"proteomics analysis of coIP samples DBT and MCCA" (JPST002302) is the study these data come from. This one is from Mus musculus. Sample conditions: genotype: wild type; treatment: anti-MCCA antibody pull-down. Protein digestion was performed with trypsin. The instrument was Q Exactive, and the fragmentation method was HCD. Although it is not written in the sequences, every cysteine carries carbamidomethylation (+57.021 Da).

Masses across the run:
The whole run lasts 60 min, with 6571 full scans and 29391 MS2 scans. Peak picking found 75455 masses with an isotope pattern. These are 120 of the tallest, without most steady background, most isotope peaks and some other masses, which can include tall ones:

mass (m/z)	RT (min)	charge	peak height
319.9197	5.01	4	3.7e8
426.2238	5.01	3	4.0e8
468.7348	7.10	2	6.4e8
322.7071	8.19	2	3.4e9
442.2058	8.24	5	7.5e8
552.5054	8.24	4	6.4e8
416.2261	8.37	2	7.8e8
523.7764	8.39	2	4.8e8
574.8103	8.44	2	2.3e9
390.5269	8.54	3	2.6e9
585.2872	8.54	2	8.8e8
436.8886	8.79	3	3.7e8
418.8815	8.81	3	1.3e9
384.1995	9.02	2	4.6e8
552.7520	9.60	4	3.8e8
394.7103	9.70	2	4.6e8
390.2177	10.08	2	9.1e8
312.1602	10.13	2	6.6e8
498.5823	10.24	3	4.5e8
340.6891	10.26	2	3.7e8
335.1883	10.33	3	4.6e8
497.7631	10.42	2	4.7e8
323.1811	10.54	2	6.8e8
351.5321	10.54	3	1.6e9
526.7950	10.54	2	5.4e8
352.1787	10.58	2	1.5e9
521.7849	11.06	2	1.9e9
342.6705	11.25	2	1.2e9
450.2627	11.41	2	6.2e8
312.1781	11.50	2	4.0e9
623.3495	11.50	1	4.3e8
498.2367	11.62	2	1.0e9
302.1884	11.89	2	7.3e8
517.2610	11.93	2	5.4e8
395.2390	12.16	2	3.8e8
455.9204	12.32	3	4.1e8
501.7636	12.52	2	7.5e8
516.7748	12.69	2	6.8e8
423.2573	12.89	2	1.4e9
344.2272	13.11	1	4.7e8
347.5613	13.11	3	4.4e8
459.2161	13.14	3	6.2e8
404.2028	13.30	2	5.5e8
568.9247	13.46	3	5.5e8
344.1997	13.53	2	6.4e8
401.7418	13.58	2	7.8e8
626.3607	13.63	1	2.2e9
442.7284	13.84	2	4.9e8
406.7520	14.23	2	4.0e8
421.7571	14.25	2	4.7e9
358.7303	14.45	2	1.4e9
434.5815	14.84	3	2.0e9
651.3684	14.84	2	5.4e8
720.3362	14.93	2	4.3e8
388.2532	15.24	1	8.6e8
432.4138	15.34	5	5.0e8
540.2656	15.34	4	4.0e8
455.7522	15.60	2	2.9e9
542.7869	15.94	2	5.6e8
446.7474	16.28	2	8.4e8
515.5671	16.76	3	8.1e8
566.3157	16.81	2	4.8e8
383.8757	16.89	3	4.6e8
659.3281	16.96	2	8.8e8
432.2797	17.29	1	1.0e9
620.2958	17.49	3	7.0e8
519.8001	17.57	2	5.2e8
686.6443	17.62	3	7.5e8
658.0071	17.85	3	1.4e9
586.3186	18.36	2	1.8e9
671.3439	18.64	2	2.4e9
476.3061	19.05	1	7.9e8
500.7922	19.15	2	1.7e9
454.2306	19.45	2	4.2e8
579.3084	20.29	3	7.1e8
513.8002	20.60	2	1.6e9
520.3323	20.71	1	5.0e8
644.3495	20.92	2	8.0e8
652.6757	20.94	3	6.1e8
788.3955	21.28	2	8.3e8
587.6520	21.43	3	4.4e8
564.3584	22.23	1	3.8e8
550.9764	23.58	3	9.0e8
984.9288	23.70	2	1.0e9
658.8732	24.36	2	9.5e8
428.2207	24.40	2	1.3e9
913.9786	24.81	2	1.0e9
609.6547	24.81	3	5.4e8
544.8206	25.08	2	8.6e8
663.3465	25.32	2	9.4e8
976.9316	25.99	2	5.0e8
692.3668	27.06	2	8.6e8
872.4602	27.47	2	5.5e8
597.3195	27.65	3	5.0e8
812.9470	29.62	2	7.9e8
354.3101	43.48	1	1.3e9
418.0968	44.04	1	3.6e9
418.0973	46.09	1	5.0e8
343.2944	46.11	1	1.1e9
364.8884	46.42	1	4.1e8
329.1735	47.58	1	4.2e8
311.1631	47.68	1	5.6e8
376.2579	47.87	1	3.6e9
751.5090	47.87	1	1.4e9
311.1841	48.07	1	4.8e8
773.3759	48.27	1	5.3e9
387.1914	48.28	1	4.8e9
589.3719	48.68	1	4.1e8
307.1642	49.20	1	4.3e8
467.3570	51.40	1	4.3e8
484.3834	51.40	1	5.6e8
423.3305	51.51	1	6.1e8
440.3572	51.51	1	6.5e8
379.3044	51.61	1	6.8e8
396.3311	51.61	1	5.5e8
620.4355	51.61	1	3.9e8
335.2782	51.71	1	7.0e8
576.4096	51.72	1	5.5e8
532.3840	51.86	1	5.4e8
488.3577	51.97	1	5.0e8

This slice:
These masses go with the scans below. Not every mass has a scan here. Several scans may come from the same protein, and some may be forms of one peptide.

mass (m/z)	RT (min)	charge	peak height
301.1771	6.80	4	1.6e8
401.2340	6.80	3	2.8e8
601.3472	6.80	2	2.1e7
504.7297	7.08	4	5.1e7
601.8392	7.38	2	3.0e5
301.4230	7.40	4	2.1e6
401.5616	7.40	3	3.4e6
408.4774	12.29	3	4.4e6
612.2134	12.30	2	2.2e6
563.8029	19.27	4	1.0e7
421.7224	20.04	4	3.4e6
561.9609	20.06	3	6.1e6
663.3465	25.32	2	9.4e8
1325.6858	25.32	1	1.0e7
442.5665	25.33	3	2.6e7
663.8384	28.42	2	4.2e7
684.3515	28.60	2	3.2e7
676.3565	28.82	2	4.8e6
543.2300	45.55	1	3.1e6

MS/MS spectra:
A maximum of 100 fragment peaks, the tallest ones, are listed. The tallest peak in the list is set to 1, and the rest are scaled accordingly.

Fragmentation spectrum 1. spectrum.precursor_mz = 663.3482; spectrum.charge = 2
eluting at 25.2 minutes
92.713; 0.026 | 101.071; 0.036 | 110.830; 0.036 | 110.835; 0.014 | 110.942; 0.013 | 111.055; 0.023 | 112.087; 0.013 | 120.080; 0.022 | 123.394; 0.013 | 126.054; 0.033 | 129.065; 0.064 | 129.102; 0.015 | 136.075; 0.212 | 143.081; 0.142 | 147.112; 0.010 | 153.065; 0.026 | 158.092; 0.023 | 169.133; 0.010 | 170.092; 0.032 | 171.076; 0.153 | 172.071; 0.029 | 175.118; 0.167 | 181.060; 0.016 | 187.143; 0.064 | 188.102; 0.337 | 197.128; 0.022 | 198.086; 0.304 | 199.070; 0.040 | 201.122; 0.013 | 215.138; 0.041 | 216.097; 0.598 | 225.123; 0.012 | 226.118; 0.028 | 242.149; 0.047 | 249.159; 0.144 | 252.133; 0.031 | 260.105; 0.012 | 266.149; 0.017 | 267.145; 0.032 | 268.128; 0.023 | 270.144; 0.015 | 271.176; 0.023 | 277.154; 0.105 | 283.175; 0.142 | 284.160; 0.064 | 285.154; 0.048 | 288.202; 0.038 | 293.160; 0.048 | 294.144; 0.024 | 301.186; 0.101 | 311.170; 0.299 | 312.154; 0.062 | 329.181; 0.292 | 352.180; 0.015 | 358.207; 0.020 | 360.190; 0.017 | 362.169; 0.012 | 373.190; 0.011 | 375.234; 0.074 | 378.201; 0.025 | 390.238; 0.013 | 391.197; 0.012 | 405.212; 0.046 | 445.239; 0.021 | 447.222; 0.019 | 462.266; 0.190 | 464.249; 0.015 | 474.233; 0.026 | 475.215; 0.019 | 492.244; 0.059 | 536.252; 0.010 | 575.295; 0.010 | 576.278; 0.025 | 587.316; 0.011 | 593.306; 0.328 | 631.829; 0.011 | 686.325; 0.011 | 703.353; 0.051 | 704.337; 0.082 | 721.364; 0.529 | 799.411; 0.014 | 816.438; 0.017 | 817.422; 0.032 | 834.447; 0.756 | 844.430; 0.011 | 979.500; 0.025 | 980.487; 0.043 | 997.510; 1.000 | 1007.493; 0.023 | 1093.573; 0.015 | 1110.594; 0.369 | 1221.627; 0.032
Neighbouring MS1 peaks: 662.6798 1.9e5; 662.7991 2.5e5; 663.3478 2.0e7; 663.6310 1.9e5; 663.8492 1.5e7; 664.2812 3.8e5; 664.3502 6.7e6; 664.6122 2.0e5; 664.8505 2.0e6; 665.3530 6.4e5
Peak annotations:
mz,ion
175.118,y1 +R
288.202,y2 +L
375.234,y3 +S
462.266,y4 +S
593.306,y5 +M
721.364,y6 +Q
834.447,y7 +L
997.510,y8 +Y
1110.594,y9 +L
216.097,b2 +NT
329.181,b3 +L
492.244,b4 +Y
158.092,y1-NH3
271.176,y2-NH3
358.207,y3-NH3
445.239,y4-NH3
575.295,y5-H2O
576.278,y5-NH3
703.353,y6-H2O
704.337,y6-NH3
352.180,y6-H2O++
816.438,y7-H2O
817.422,y7-NH3
979.500,y8-H2O
980.487,y8-NH3
1093.573,y9-NH3
198.086,b2-H2O
199.070,b2-NH3
311.170,b3-H2O
312.154,b3-NH3
474.233,b4-H2O
475.215,b4-NH3
587.316,b5-H2O
188.102,a2
301.186,a3
464.249,a4
187.143,internal TL-CO
197.128,internal TL-H2O
201.122,internal SL
215.138,internal TL
242.149,internal LQ
249.159,internal LY-CO
260.105,internal QM
277.154,internal LY
360.190,internal TLY-H2O
373.190,internal LQM
378.201,internal TLY
390.238,internal LYL
405.212,internal YLQ
536.252,internal YLQM
101.071,Q immonium
112.087,R-NH3 immonium
136.075,Y immonium
Sequence: NTLYLQMSSLR (confidence 99%)
Source protein: Ig heavy chain V region 5-76 (P18529)

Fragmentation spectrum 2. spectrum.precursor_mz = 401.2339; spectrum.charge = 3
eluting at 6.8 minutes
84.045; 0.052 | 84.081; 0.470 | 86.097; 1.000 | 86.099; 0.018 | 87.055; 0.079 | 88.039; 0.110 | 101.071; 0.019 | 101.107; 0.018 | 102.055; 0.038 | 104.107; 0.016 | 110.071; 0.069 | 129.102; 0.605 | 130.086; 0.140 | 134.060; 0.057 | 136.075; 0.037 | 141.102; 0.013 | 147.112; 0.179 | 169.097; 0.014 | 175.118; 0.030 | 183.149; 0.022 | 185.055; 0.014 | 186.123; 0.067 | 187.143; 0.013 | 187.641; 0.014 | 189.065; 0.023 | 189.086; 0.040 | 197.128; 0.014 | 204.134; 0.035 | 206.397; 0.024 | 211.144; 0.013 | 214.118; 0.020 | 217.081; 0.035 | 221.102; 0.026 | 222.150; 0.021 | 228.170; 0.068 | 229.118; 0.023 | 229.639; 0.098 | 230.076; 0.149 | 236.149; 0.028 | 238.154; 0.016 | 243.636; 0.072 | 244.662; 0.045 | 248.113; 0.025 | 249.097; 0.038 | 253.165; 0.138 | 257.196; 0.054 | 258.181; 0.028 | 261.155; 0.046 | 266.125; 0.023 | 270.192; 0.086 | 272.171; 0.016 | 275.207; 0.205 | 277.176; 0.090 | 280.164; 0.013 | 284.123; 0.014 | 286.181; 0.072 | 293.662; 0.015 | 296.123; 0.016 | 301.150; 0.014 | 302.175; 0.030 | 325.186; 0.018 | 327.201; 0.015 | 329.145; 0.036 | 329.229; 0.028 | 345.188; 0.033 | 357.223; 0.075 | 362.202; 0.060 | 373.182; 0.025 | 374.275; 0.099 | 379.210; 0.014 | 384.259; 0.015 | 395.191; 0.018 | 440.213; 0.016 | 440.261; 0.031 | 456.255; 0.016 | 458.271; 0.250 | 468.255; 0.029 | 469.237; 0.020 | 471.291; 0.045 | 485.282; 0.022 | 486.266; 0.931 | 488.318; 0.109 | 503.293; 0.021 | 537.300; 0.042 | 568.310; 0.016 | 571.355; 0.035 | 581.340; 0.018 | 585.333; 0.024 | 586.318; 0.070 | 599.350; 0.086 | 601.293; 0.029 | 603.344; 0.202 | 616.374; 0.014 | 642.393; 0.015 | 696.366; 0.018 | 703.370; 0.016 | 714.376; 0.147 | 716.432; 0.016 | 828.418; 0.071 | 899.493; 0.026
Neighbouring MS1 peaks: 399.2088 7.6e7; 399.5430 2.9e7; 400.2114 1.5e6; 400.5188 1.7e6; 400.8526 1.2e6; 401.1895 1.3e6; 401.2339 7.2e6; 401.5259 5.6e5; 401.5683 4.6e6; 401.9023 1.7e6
Peak annotations:
mz,ion
147.112,y1 +K
275.207,y2 +K
374.275,y3 +V
187.641,y3++
488.318,y4 +N
244.662,y4++
603.344,y5 +D
302.175,y5++
716.432,y6 +I
270.192,b2 +LR
357.223,b3 +S
486.266,b4 +E
243.636,b4++
599.350,b5 +I
714.376,b6 +D
828.418,b7 +N
129.102,y1-H2O
130.086,y1-NH3
257.196,y2-H2O
258.181,y2-NH3
471.291,y4-NH3
236.149,y4-NH3++
585.333,y5-H2O
586.318,y5-NH3
293.662,y5-NH3++
253.165,b2-NH3
468.255,b4-H2O
469.237,b4-NH3
581.340,b5-H2O
696.366,b6-H2O
329.229,a3
458.271,a4
571.355,a5
186.123,internal NV-CO
189.086,internal SE-CO
214.118,internal NV
217.081,internal SE
228.170,internal VK
229.118,internal ID
230.076,internal DN
329.145,internal DNV
373.182,internal RSE
84.045,E-H2O immonium
84.081,K-NH3 immonium
86.097,L/I immonium
87.055,N immonium
88.039,D immonium
101.107,K immonium
102.055,E immonium
Sequence: LRSEIDNVKK (confidence 99%)
Source protein: Keratin, type II cytoskeletal 1 (KRT1, P04264, Homo sapiens) (or a close relative), a common contaminant

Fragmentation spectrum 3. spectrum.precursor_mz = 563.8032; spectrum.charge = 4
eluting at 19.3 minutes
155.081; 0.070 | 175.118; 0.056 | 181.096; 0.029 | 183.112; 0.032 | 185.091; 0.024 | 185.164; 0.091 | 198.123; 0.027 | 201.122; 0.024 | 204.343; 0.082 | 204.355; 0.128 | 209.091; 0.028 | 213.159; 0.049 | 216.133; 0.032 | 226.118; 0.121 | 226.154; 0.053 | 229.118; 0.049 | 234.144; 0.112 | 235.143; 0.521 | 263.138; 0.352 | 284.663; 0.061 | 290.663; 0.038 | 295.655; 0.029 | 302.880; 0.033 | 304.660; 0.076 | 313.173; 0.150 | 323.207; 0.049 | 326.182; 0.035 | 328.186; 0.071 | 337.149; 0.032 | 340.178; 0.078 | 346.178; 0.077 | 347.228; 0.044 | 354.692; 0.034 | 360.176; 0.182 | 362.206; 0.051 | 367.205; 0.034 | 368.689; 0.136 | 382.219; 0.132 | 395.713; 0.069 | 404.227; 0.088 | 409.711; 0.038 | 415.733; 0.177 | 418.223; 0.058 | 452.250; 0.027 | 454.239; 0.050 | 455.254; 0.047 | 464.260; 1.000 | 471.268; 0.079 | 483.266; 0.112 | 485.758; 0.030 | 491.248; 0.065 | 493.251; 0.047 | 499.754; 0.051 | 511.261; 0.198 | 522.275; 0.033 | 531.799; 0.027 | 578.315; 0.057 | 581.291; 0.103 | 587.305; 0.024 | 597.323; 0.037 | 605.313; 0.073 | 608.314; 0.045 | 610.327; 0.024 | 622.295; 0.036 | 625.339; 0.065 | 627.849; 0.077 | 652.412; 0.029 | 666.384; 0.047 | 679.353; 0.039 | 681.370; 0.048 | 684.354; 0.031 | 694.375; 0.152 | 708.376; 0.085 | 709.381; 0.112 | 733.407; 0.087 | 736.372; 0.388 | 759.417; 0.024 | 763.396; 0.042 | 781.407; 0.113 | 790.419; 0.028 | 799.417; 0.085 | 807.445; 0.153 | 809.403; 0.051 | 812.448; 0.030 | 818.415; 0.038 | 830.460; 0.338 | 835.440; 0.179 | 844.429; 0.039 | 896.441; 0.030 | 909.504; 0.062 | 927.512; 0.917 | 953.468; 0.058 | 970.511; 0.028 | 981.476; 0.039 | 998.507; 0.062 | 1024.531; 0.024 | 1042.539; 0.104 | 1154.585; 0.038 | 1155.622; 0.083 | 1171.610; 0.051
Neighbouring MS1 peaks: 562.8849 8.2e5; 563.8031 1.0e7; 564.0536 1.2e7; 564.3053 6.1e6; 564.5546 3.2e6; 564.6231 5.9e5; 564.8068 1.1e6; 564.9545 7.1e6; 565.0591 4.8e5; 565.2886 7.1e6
Peak annotations: none
Sequence: unassigned

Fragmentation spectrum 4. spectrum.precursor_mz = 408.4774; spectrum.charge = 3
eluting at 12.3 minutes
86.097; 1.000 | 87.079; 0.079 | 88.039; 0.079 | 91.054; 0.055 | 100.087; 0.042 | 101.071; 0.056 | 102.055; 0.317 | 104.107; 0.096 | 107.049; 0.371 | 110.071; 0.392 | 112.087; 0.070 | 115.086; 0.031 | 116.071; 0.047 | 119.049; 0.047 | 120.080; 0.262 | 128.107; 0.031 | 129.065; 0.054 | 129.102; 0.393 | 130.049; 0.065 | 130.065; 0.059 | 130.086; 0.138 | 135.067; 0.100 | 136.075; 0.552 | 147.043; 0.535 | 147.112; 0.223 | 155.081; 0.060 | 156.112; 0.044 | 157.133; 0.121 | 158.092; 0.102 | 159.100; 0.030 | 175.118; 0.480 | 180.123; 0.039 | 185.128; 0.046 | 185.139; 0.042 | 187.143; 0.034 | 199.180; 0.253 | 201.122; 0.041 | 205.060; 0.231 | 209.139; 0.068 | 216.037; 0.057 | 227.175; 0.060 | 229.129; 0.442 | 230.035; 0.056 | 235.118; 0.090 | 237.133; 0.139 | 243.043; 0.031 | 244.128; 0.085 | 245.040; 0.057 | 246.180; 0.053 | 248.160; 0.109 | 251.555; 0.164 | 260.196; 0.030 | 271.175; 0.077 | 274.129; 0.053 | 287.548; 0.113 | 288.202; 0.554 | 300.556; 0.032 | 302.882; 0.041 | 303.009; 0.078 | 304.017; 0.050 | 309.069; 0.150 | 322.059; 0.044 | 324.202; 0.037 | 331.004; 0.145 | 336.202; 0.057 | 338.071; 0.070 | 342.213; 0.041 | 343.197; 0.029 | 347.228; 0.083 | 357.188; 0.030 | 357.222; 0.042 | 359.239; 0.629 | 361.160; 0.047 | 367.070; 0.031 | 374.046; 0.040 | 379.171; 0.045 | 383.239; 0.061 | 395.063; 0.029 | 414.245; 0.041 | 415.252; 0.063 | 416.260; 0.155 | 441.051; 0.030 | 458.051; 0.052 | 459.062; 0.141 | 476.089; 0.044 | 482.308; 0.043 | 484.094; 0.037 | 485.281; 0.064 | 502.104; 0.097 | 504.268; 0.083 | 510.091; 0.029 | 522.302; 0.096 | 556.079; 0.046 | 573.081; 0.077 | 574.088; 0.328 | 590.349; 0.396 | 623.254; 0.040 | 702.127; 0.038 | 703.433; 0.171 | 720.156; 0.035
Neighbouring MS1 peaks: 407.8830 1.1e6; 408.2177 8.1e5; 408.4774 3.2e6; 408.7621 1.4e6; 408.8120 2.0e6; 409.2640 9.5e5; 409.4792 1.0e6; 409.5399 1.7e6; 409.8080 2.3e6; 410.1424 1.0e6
Peak annotations:
mz,ion
175.118,y1 +R
288.202,y2 +L
359.239,y3 +A
180.123,y3++
522.302,y4 +Y
458.051,b3 +M[Oxidation]E[Cation:Fe]Q
573.081,b4 +D
702.127,b5 +E
158.092,y1-NH3
271.175,y2-NH3
342.213,y3-NH3
86.097,L/I immonium
88.039,D immonium
101.071,Q immonium
102.055,E immonium
112.087,R-NH3 immonium
136.075,Y immonium
Sequence: M[Oxidation]EQDEYALR with an iron(III) ion in place of three protons (+52.911 Da) (unlocalised) (confidence 90%)
Source protein: Trifunctional enzyme subunit beta, mitochondrial (Hadhb, Q99JY0)

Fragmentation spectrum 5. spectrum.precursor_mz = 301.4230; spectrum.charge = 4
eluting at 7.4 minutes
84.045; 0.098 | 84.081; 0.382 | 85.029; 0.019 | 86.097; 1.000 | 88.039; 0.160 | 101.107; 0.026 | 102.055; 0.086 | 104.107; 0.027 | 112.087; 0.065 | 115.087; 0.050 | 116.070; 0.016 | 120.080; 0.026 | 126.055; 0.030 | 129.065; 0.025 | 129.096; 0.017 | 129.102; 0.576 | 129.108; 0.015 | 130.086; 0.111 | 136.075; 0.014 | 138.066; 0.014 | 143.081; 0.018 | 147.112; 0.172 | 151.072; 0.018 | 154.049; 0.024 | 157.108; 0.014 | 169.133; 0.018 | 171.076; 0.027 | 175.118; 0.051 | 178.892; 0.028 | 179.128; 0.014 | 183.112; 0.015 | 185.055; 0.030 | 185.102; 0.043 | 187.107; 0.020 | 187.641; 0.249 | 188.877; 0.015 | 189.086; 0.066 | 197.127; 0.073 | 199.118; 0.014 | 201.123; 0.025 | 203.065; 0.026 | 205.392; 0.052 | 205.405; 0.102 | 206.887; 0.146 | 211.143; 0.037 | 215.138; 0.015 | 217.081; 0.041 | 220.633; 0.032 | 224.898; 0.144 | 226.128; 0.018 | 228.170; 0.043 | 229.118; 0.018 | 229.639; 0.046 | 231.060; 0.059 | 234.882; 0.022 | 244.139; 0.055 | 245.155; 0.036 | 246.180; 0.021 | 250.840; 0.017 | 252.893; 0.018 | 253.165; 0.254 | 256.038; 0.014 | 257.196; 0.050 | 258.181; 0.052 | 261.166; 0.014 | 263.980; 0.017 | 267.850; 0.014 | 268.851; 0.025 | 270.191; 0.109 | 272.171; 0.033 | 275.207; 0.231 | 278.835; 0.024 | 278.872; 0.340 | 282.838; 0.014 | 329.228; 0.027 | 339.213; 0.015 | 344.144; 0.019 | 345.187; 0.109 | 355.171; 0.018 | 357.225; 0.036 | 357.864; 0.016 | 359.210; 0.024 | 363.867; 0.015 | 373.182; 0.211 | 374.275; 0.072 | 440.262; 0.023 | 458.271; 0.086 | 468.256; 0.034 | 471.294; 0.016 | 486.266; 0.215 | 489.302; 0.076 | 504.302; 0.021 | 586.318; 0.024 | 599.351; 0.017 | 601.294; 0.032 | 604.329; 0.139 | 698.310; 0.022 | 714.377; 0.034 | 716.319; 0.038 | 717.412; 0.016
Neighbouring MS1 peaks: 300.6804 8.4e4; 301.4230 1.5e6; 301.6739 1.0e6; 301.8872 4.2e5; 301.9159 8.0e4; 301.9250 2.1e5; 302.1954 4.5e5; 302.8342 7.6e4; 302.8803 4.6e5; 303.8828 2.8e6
Against scan 2, the neutral mass is about 0.98 Da heavier. Shared peaks include scan 2's b3, b4, b5, b6, y1, y2, y3 and y3++. Shifted by that mass, divided by the ion's charge: scan 2's y4 to 489.302, y4++ to 245.155, y5 to 604.329, y6 to 717.412.
Peak annotations:
mz,ion
147.112,y1 +K
275.207,y2 +K
374.275,y3 +V
187.641,y3++
489.302,y4 +N[Deamidated]
245.155,y4++
604.329,y5 +D
717.412,y6 +I
359.210,y6++
363.867,y9+++ +RSE
270.191,b2 +LR
357.225,b3 +S
486.266,b4 +E
599.351,b5 +I
714.377,b6 +D
129.102,y1-H2O
130.086,y1-NH3
257.196,y2-H2O
258.181,y2-NH3
179.128,y3-NH3++
471.294,y4-H2O
586.318,y5-H2O
253.165,b2-NH3
339.213,b3-H2O
468.256,b4-H2O
329.228,a3
458.271,a4
189.086,internal SE-CO
201.123,internal ID-CO
203.065,internal DN[Deamidated]-CO
217.081,internal SE
226.128,internal RS-H2O
228.170,internal VK
229.118,internal ID
231.060,internal DN[Deamidated]
244.139,internal RS
344.144,internal IDN[Deamidated]
355.171,internal RSE-H2O
373.182,internal RSE
84.045,E-H2O immonium
84.081,K-NH3 immonium
86.097,L/I immonium
88.039,D immonium
101.107,K immonium
102.055,E immonium
112.087,R-NH3 immonium
Sequence: LRSEIDN[Deamidated]VKK (confidence 99%)
Source protein: Keratin, type II cytoskeletal 1 (KRT1, P04264, Homo sapiens) (or a close relative), a common contaminant

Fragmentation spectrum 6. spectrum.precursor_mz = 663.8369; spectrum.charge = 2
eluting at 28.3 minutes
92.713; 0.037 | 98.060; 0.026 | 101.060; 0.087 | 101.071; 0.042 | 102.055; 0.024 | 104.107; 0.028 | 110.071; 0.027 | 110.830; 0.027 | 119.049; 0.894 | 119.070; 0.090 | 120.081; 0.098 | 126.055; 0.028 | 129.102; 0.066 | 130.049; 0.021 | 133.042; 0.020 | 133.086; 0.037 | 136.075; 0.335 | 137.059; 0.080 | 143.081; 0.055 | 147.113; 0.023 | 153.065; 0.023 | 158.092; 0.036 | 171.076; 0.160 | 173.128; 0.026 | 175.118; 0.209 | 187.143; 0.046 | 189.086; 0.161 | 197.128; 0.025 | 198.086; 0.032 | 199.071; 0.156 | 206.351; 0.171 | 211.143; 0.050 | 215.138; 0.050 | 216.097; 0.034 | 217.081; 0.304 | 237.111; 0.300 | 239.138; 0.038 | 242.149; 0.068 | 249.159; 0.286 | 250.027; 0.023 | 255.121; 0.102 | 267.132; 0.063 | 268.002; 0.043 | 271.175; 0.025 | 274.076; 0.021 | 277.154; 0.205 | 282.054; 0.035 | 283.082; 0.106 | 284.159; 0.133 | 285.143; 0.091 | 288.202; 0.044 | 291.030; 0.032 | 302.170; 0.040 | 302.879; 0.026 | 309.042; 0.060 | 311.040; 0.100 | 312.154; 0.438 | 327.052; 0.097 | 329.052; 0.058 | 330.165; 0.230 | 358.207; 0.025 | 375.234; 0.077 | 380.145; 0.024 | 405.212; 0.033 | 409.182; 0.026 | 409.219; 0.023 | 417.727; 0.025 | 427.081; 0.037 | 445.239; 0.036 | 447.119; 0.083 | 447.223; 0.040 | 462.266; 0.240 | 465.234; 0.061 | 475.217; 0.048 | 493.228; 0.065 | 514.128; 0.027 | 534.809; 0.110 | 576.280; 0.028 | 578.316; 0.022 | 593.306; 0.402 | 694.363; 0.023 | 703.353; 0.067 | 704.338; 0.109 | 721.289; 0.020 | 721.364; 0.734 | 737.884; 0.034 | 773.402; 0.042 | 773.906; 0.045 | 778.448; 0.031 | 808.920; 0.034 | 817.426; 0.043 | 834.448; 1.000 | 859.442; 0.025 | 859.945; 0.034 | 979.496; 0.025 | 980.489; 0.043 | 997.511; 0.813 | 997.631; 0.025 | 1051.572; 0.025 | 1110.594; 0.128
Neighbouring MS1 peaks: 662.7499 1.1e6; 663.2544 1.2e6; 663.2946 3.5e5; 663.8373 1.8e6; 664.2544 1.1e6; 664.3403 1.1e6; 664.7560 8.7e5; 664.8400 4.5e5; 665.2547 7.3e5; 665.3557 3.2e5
Against scan 1, this peptide measures about 0.98 Da heavier. Recurring here: that scan's y2, y3, y4, y5, y6, y7, y8 and y9. Shifted by that mass: that scan's b2 to 217.081, b3 to 330.165, b4 to 493.228.
Peak annotations:
mz,ion
175.118,y1 +R
288.202,y2 +L
375.234,y3 +S
462.266,y4 +S
593.306,y5 +M
721.364,y6 +Q
834.448,y7 +L
417.727,y7++
997.511,y8 +Y
1110.594,y9 +L
217.081,b2 +N[Deamidated]T
330.165,b3 +L
493.228,b4 +Y
158.092,y1-NH3
271.175,y2-NH3
358.207,y3-NH3
445.239,y4-NH3
576.280,y5-NH3
703.353,y6-H2O
704.338,y6-NH3
817.426,y7-NH3
409.219,y7-NH3++
979.496,y8-H2O
980.489,y8-NH3
199.071,b2-H2O
312.154,b3-H2O
475.217,b4-H2O
189.086,a2
302.170,a3
465.234,a4
187.143,internal TL-CO
197.128,internal TL-H2O
215.138,internal TL
242.149,internal LQ
249.159,internal LY-CO
277.154,internal LY
405.212,internal YLQ
101.071,Q immonium
136.075,Y immonium
Sequence: N[Deamidated]TLYLQMSSLR (confidence 99%)
Source protein: Ig heavy chain V region 5-76 (P18529)

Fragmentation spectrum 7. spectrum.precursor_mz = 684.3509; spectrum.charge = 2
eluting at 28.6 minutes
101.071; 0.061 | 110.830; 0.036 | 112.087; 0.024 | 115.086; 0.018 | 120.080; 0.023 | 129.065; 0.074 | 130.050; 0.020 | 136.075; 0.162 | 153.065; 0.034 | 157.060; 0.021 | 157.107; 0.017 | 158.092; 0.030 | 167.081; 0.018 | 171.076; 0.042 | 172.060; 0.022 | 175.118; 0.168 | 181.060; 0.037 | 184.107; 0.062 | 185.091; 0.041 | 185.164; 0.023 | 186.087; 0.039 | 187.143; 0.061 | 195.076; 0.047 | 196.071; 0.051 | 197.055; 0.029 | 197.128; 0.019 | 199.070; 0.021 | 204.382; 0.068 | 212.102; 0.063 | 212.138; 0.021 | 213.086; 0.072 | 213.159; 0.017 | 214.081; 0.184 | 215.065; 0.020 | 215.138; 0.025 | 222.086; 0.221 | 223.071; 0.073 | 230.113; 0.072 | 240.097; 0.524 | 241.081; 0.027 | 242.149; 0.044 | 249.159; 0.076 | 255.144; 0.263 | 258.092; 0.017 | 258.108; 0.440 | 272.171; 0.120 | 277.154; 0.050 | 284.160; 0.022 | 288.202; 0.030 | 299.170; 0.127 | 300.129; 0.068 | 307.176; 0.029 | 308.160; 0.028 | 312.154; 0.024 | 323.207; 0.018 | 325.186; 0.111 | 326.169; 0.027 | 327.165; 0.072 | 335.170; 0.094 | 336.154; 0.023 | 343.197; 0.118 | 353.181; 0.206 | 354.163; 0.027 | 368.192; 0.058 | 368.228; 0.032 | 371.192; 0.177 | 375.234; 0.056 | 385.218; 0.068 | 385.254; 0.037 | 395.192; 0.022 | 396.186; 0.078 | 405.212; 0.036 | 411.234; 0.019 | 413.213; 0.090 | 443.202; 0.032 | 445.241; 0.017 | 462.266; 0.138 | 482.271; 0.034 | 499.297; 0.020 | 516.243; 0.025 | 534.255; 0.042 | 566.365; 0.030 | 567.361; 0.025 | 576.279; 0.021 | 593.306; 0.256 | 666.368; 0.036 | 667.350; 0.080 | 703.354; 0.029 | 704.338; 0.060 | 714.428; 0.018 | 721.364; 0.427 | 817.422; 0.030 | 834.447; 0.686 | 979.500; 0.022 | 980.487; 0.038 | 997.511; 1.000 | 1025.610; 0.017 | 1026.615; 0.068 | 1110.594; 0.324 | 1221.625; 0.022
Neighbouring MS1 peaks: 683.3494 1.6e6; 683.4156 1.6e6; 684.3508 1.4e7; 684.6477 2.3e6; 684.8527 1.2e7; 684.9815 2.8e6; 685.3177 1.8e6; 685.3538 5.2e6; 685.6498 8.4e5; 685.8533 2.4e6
Compared with scan 1, this peptide measures about 42.01 Da heavier. Recurring here: scan 1's y2, y3, y4, y5, y6, y7, y8 and y9. Shifted by that mass: scan 1's b2 to 258.108, b3 to 371.192, b4 to 534.255.
Peak annotations:
mz,ion
175.118,y1 +R
288.202,y2 +L
375.234,y3 +S
462.266,y4 +S
593.306,y5 +M
721.364,y6 +Q
834.447,y7 +L
997.511,y8 +Y
1110.594,y9 +L
157.060,b1 +[Acetyl]-N
258.108,b2 +T
371.192,b3 +L
534.255,b4 +Y
157.107,y1-H2O
158.092,y1-NH3
445.241,y4-NH3
576.279,y5-NH3
703.354,y6-H2O
704.338,y6-NH3
817.422,y7-NH3
979.500,y8-H2O
980.487,y8-NH3
240.097,b2-H2O
241.081,b2-NH3
353.181,b3-H2O
354.163,b3-NH3
516.243,b4-H2O
129.065,a1
230.113,a2
343.197,a3
187.143,internal TL-CO
197.128,internal TL-H2O
215.138,internal TL
242.149,internal LQ
249.159,internal LY-CO
277.154,internal LY
405.212,internal YLQ
101.071,Q immonium
112.087,R-NH3 immonium
136.075,Y immonium
Sequence: [Acetyl]-NTLYLQMSSLR (confidence 85%)
Source protein: Ig heavy chain V region 5-76 (P18529)

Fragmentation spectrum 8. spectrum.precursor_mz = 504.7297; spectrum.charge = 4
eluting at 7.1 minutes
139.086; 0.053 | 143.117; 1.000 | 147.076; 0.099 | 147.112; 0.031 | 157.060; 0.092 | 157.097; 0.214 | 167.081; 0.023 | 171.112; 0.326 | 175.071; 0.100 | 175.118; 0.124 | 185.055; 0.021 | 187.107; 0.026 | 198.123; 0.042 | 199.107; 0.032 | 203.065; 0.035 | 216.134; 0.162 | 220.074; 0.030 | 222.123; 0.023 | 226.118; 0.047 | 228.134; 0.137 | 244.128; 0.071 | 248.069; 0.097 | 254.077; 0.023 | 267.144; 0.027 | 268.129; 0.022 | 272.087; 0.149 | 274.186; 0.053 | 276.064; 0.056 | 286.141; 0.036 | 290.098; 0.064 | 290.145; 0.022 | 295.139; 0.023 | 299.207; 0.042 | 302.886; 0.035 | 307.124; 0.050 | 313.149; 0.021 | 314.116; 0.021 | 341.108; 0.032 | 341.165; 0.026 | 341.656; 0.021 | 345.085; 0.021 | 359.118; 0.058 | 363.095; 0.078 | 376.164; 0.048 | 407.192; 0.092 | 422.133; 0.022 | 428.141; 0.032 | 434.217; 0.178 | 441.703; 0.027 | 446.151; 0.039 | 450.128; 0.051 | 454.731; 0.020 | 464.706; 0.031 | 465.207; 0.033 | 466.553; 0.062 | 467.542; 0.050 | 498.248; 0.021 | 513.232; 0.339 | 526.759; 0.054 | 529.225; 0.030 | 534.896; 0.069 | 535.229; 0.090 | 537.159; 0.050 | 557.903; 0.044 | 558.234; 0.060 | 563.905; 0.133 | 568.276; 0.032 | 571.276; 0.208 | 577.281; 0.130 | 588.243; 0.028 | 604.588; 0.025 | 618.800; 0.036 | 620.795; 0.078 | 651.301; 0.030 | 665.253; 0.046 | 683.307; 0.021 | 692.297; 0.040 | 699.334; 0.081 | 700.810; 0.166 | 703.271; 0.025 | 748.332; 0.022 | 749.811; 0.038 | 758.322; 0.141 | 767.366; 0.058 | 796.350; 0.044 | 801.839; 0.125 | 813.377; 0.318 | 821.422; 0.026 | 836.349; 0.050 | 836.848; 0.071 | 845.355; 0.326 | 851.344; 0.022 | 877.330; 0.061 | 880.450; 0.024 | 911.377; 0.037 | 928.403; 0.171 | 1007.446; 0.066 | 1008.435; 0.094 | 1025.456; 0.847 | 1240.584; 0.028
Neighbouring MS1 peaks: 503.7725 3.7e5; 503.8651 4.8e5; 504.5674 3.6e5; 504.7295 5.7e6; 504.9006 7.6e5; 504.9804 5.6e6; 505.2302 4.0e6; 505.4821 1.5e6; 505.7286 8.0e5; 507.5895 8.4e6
Peak annotations: none
Sequence: not identified

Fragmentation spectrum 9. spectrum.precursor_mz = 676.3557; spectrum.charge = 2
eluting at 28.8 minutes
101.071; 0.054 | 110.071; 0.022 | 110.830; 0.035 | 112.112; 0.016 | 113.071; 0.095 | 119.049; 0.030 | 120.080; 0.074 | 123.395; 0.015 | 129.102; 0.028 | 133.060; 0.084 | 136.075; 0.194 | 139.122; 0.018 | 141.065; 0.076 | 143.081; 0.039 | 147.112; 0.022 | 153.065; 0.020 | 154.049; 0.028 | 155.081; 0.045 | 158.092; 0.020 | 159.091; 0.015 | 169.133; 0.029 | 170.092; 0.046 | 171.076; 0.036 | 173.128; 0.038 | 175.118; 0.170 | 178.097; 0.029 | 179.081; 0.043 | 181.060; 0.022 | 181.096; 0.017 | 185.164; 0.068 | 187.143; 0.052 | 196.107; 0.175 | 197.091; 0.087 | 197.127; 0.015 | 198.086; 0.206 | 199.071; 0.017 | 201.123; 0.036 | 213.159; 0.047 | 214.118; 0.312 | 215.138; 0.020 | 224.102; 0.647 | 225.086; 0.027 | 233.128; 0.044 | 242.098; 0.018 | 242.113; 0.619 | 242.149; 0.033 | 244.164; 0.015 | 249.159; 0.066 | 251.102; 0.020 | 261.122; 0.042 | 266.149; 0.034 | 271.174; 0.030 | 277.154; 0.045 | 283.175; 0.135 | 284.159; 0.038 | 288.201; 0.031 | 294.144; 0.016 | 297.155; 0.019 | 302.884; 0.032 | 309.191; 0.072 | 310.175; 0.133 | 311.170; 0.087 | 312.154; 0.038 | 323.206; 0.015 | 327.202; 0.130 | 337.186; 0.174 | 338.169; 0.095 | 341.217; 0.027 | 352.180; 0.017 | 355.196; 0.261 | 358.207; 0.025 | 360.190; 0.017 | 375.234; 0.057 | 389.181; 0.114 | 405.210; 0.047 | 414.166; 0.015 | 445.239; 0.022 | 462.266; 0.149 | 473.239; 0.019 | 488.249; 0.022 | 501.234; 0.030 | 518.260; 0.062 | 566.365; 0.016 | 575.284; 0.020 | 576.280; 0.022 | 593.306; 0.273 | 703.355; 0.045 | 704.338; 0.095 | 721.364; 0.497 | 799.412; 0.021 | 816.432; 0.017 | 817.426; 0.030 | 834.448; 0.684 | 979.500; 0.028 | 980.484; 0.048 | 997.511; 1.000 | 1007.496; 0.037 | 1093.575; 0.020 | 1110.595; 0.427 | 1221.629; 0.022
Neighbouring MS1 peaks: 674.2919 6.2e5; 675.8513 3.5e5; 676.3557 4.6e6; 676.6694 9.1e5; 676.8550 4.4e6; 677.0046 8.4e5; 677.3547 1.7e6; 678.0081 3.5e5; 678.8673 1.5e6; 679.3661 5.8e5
Compared with scan 1, the neutral mass is about 26.01 Da heavier. The peaks in common include that scan's y2, y3, y4, y5, y6, y7, y8 and y9. Moved by the same mass: scan 1's b2 to 242.113, b3 to 355.196, b4 to 518.260.
Peak annotations:
mz,ion
175.118,y1 +R
288.201,y2 +L
375.234,y3 +S
462.266,y4 +S
593.306,y5 +M
297.155,y5++
721.364,y6 +Q
834.448,y7 +L
997.511,y8 +Y
1110.595,y9 +L
141.065,b1 +[Delta:H(2)C(2)]-N
242.113,b2 +T
355.196,b3 +L
518.260,b4 +Y
158.092,y1-NH3
271.174,y2-NH3
358.207,y3-NH3
445.239,y4-NH3
576.280,y5-NH3
703.355,y6-H2O
704.338,y6-NH3
352.180,y6-H2O++
816.432,y7-H2O
817.426,y7-NH3
979.500,y8-H2O
980.484,y8-NH3
1093.575,y9-NH3
224.102,b2-H2O
225.086,b2-NH3
337.186,b3-H2O
338.169,b3-NH3
501.234,b4-NH3
113.071,a1
214.118,a2
327.202,a3
173.128,internal SL-CO
187.143,internal TL-CO
197.127,internal TL-H2O
201.123,internal SL
215.138,internal TL
242.149,internal LQ
249.159,internal LY-CO
277.154,internal LY
405.210,internal YLQ
101.071,Q immonium
136.075,Y immonium
Sequence: [Delta:H(2)C(2)]-NTLYLQMSSLR (confidence 90%)
Source protein: Ig heavy chain V region 5-76 (P18529)

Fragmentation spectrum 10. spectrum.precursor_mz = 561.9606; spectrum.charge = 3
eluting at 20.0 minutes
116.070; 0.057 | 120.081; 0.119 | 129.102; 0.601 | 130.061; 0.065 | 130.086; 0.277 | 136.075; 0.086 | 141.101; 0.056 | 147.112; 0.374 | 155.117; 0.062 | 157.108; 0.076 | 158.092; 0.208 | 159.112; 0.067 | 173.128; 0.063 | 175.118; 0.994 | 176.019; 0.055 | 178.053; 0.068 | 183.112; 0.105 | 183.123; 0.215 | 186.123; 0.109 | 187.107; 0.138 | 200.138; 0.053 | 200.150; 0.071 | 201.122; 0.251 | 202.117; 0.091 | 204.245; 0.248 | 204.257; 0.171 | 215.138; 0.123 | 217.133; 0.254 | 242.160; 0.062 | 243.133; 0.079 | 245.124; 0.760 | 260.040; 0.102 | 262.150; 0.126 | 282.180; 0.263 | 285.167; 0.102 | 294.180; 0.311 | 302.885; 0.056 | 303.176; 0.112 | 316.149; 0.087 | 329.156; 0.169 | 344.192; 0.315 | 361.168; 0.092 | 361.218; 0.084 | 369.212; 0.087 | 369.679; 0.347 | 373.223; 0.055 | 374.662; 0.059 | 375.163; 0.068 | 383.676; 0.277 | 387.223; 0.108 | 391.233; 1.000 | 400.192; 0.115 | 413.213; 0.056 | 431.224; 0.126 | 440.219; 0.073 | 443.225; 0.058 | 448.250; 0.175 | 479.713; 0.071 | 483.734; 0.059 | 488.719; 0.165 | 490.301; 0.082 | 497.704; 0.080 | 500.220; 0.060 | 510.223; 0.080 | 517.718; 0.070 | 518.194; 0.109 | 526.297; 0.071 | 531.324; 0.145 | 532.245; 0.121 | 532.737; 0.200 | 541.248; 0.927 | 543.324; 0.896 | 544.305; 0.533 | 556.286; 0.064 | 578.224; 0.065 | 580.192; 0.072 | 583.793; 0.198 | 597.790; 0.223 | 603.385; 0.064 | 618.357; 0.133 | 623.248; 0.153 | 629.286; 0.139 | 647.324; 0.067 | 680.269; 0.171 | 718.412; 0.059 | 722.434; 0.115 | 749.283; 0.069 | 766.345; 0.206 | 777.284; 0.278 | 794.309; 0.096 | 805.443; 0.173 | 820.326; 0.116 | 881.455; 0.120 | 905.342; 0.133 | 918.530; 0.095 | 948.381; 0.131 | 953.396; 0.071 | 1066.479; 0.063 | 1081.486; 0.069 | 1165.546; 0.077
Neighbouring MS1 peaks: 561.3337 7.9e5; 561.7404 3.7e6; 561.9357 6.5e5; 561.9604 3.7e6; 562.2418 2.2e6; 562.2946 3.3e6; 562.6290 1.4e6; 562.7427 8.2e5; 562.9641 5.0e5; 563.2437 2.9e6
Peak annotations:
mz,ion
147.112,y1 +K
294.180,y2 +F
391.233,y3 +P
490.301,y4 +V
603.385,y5 +I
718.412,y6 +D
805.443,y7 +S
918.530,y8 +L
200.138,b2 +KA
443.225,b4 +QD
629.286,b6 +EG
766.345,b7 +H
383.676,b7++
440.219,b8++ +L
483.734,b9++ +S
1081.486,b10 +D
541.248,b10++
597.790,b11++ +I
647.324,b12++ +V
129.102,y1-H2O
130.086,y1-NH3
373.223,y3-H2O
183.112,b2-NH3
375.163,b7-NH3++
532.245,b10-H2O++
532.737,b10-NH3++
556.286,p-NH3+++
316.149,internal LSD
120.081,F immonium
Sequence: KAQDEGHLSDIVPFK (confidence 99%)
Source protein: Trifunctional enzyme subunit beta, mitochondrial (Hadhb, Q99JY0)

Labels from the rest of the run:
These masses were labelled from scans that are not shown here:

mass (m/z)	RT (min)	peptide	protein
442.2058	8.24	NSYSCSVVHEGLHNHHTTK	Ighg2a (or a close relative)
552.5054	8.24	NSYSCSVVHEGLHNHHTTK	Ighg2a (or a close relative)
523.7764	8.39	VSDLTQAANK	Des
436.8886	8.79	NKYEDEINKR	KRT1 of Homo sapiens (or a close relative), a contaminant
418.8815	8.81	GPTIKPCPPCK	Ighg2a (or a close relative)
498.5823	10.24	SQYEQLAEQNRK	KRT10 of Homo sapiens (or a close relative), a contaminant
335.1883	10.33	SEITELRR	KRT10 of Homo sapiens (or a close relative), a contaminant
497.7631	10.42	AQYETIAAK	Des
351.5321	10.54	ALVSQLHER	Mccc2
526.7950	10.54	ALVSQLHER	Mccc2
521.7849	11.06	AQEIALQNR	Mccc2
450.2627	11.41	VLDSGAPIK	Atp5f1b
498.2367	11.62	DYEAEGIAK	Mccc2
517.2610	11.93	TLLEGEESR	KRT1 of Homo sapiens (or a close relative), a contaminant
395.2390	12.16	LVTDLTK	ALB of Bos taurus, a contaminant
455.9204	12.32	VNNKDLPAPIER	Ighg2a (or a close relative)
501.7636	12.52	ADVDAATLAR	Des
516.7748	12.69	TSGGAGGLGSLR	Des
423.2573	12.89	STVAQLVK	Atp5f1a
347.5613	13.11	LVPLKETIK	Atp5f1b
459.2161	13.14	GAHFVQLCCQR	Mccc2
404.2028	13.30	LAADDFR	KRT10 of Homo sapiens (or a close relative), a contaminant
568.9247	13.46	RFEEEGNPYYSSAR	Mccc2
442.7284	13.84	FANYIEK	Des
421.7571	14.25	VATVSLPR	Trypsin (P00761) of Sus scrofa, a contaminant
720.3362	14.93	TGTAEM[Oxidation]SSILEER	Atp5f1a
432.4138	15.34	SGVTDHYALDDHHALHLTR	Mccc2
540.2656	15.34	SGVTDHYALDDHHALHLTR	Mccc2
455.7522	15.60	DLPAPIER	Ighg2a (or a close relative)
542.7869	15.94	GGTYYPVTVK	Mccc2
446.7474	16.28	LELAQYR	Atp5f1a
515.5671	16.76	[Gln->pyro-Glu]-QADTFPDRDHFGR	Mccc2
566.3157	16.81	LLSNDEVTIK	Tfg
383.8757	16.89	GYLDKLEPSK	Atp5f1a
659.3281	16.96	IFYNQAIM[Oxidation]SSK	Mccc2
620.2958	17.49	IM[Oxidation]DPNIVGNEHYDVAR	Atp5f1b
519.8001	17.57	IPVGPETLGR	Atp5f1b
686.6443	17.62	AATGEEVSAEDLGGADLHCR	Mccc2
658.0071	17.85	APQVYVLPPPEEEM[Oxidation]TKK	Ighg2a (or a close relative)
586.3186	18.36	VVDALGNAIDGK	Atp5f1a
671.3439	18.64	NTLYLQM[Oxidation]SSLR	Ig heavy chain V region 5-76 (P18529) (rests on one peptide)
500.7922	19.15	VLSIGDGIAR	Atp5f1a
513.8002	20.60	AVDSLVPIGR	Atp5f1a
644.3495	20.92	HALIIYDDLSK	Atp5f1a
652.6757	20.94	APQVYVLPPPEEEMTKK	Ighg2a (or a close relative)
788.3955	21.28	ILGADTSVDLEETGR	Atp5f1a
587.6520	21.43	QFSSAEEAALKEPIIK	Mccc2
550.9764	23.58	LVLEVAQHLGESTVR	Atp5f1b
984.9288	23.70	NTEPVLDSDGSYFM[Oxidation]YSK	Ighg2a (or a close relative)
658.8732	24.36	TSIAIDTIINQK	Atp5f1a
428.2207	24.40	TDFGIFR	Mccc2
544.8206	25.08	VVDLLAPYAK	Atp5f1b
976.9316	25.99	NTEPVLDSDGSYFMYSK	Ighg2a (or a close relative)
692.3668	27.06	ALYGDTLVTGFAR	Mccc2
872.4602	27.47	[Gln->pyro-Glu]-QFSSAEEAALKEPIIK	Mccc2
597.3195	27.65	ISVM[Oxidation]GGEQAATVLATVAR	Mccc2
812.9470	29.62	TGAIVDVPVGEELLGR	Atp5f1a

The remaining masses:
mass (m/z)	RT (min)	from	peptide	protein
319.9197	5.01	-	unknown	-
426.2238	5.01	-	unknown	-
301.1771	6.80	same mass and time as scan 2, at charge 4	LRSEIDNVKK	KRT1 of Homo sapiens (or a close relative), a contaminant
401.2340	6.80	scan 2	LRSEIDNVKK	KRT1 of Homo sapiens (or a close relative), a contaminant
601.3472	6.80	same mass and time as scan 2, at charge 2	LRSEIDNVKK	KRT1 of Homo sapiens (or a close relative), a contaminant
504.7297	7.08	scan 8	unknown	-
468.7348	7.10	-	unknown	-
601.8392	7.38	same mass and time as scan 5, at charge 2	LRSEIDN[Deamidated]VKK	KRT1 of Homo sapiens (or a close relative), a contaminant
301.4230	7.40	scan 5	LRSEIDN[Deamidated]VKK	KRT1 of Homo sapiens (or a close relative), a contaminant
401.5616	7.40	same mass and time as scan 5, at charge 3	LRSEIDN[Deamidated]VKK	KRT1 of Homo sapiens (or a close relative), a contaminant
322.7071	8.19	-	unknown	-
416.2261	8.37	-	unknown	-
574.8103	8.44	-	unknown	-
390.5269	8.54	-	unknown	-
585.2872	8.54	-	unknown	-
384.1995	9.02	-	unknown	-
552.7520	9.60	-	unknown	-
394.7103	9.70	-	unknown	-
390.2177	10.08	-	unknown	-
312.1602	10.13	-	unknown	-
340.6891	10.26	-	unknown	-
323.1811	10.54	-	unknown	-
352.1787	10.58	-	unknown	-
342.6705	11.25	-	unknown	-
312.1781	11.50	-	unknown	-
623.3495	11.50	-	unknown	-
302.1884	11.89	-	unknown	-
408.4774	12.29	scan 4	M[Oxidation]EQDEYALR + an iron(III) ion in place of three protons (+52.911 Da) (site open)	Hadhb
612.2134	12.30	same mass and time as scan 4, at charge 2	M[Oxidation]EQDEYALR with an iron(III) ion in place of three protons (+52.911 Da); the site is not settled	Hadhb
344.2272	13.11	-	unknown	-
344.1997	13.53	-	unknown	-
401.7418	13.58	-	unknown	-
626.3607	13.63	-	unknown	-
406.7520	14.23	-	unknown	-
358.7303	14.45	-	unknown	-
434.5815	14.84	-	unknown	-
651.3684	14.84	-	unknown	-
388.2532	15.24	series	probably a PEG-type polymer or detergent, one of a series with steps of C2H4O	-
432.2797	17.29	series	probably a PEG-type polymer or detergent, one of a series with steps of C2H4O	-
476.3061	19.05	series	probably a PEG-type polymer or detergent, one of a series with steps of C2H4O	-
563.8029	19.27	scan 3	unknown	-
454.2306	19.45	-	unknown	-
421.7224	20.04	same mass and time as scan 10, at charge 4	KAQDEGHLSDIVPFK	Hadhb
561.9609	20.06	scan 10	KAQDEGHLSDIVPFK	Hadhb
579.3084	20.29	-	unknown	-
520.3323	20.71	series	probably a PEG-type polymer or detergent, one of a series with steps of C2H4O	-
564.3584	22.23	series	probably a PEG-type polymer or detergent, one of a series with steps of C2H4O	-
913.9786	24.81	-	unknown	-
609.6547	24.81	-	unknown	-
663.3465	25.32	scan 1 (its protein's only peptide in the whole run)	NTLYLQMSSLR	Ig heavy chain V region 5-76 (P18529) (rests on one peptide)
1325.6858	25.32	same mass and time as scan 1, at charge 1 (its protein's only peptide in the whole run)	NTLYLQMSSLR	Ig heavy chain V region 5-76 (P18529) (rests on one peptide)
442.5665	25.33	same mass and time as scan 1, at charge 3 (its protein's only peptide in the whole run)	NTLYLQMSSLR	Ig heavy chain V region 5-76 (P18529) (rests on one peptide)
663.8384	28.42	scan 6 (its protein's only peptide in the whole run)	N[Deamidated]TLYLQMSSLR	Ig heavy chain V region 5-76 (P18529) (rests on one peptide)
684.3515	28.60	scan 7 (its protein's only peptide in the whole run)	[Acetyl]-NTLYLQMSSLR	Ig heavy chain V region 5-76 (P18529) (rests on one peptide)
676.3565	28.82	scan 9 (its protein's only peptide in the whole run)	[Delta:H(2)C(2)]-NTLYLQMSSLR	Ig heavy chain V region 5-76 (P18529) (rests on one peptide)
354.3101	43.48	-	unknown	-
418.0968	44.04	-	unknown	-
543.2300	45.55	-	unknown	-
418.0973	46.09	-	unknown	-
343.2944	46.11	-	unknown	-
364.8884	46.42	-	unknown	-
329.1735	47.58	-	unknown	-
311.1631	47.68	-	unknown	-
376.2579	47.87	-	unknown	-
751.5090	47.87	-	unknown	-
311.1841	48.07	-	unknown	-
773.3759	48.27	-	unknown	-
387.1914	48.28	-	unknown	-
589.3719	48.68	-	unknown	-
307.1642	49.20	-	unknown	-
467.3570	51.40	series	probably a PEG-type polymer or detergent, one of a series with steps of C2H4O	-
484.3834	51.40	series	probably a PEG-type polymer or detergent, one of a series with steps of C2H4O	-
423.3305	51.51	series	probably a PEG-type polymer or detergent, one of a series with steps of C2H4O	-
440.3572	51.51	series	probably a PEG-type polymer or detergent, one of a series with steps of C2H4O	-
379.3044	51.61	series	probably a PEG-type polymer or detergent, one of a series with steps of C2H4O	-
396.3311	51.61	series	probably a PEG-type polymer or detergent, one of a series with steps of C2H4O	-
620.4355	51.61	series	probably a PEG-type polymer or detergent, one of a series with steps of C2H4O	-
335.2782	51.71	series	probably a PEG-type polymer or detergent, one of a series with steps of C2H4O	-
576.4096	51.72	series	probably a PEG-type polymer or detergent, one of a series with steps of C2H4O	-
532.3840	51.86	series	probably a PEG-type polymer or detergent, one of a series with steps of C2H4O	-
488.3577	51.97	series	probably a PEG-type polymer or detergent, one of a series with steps of C2H4O	-

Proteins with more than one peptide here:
- Scans 4 and 10: 2 peptides of Trifunctional enzyme subunit beta, mitochondrial (Hadhb, Q99JY0). These scans cover residues 240-248 and 255-269 of its 475 residues.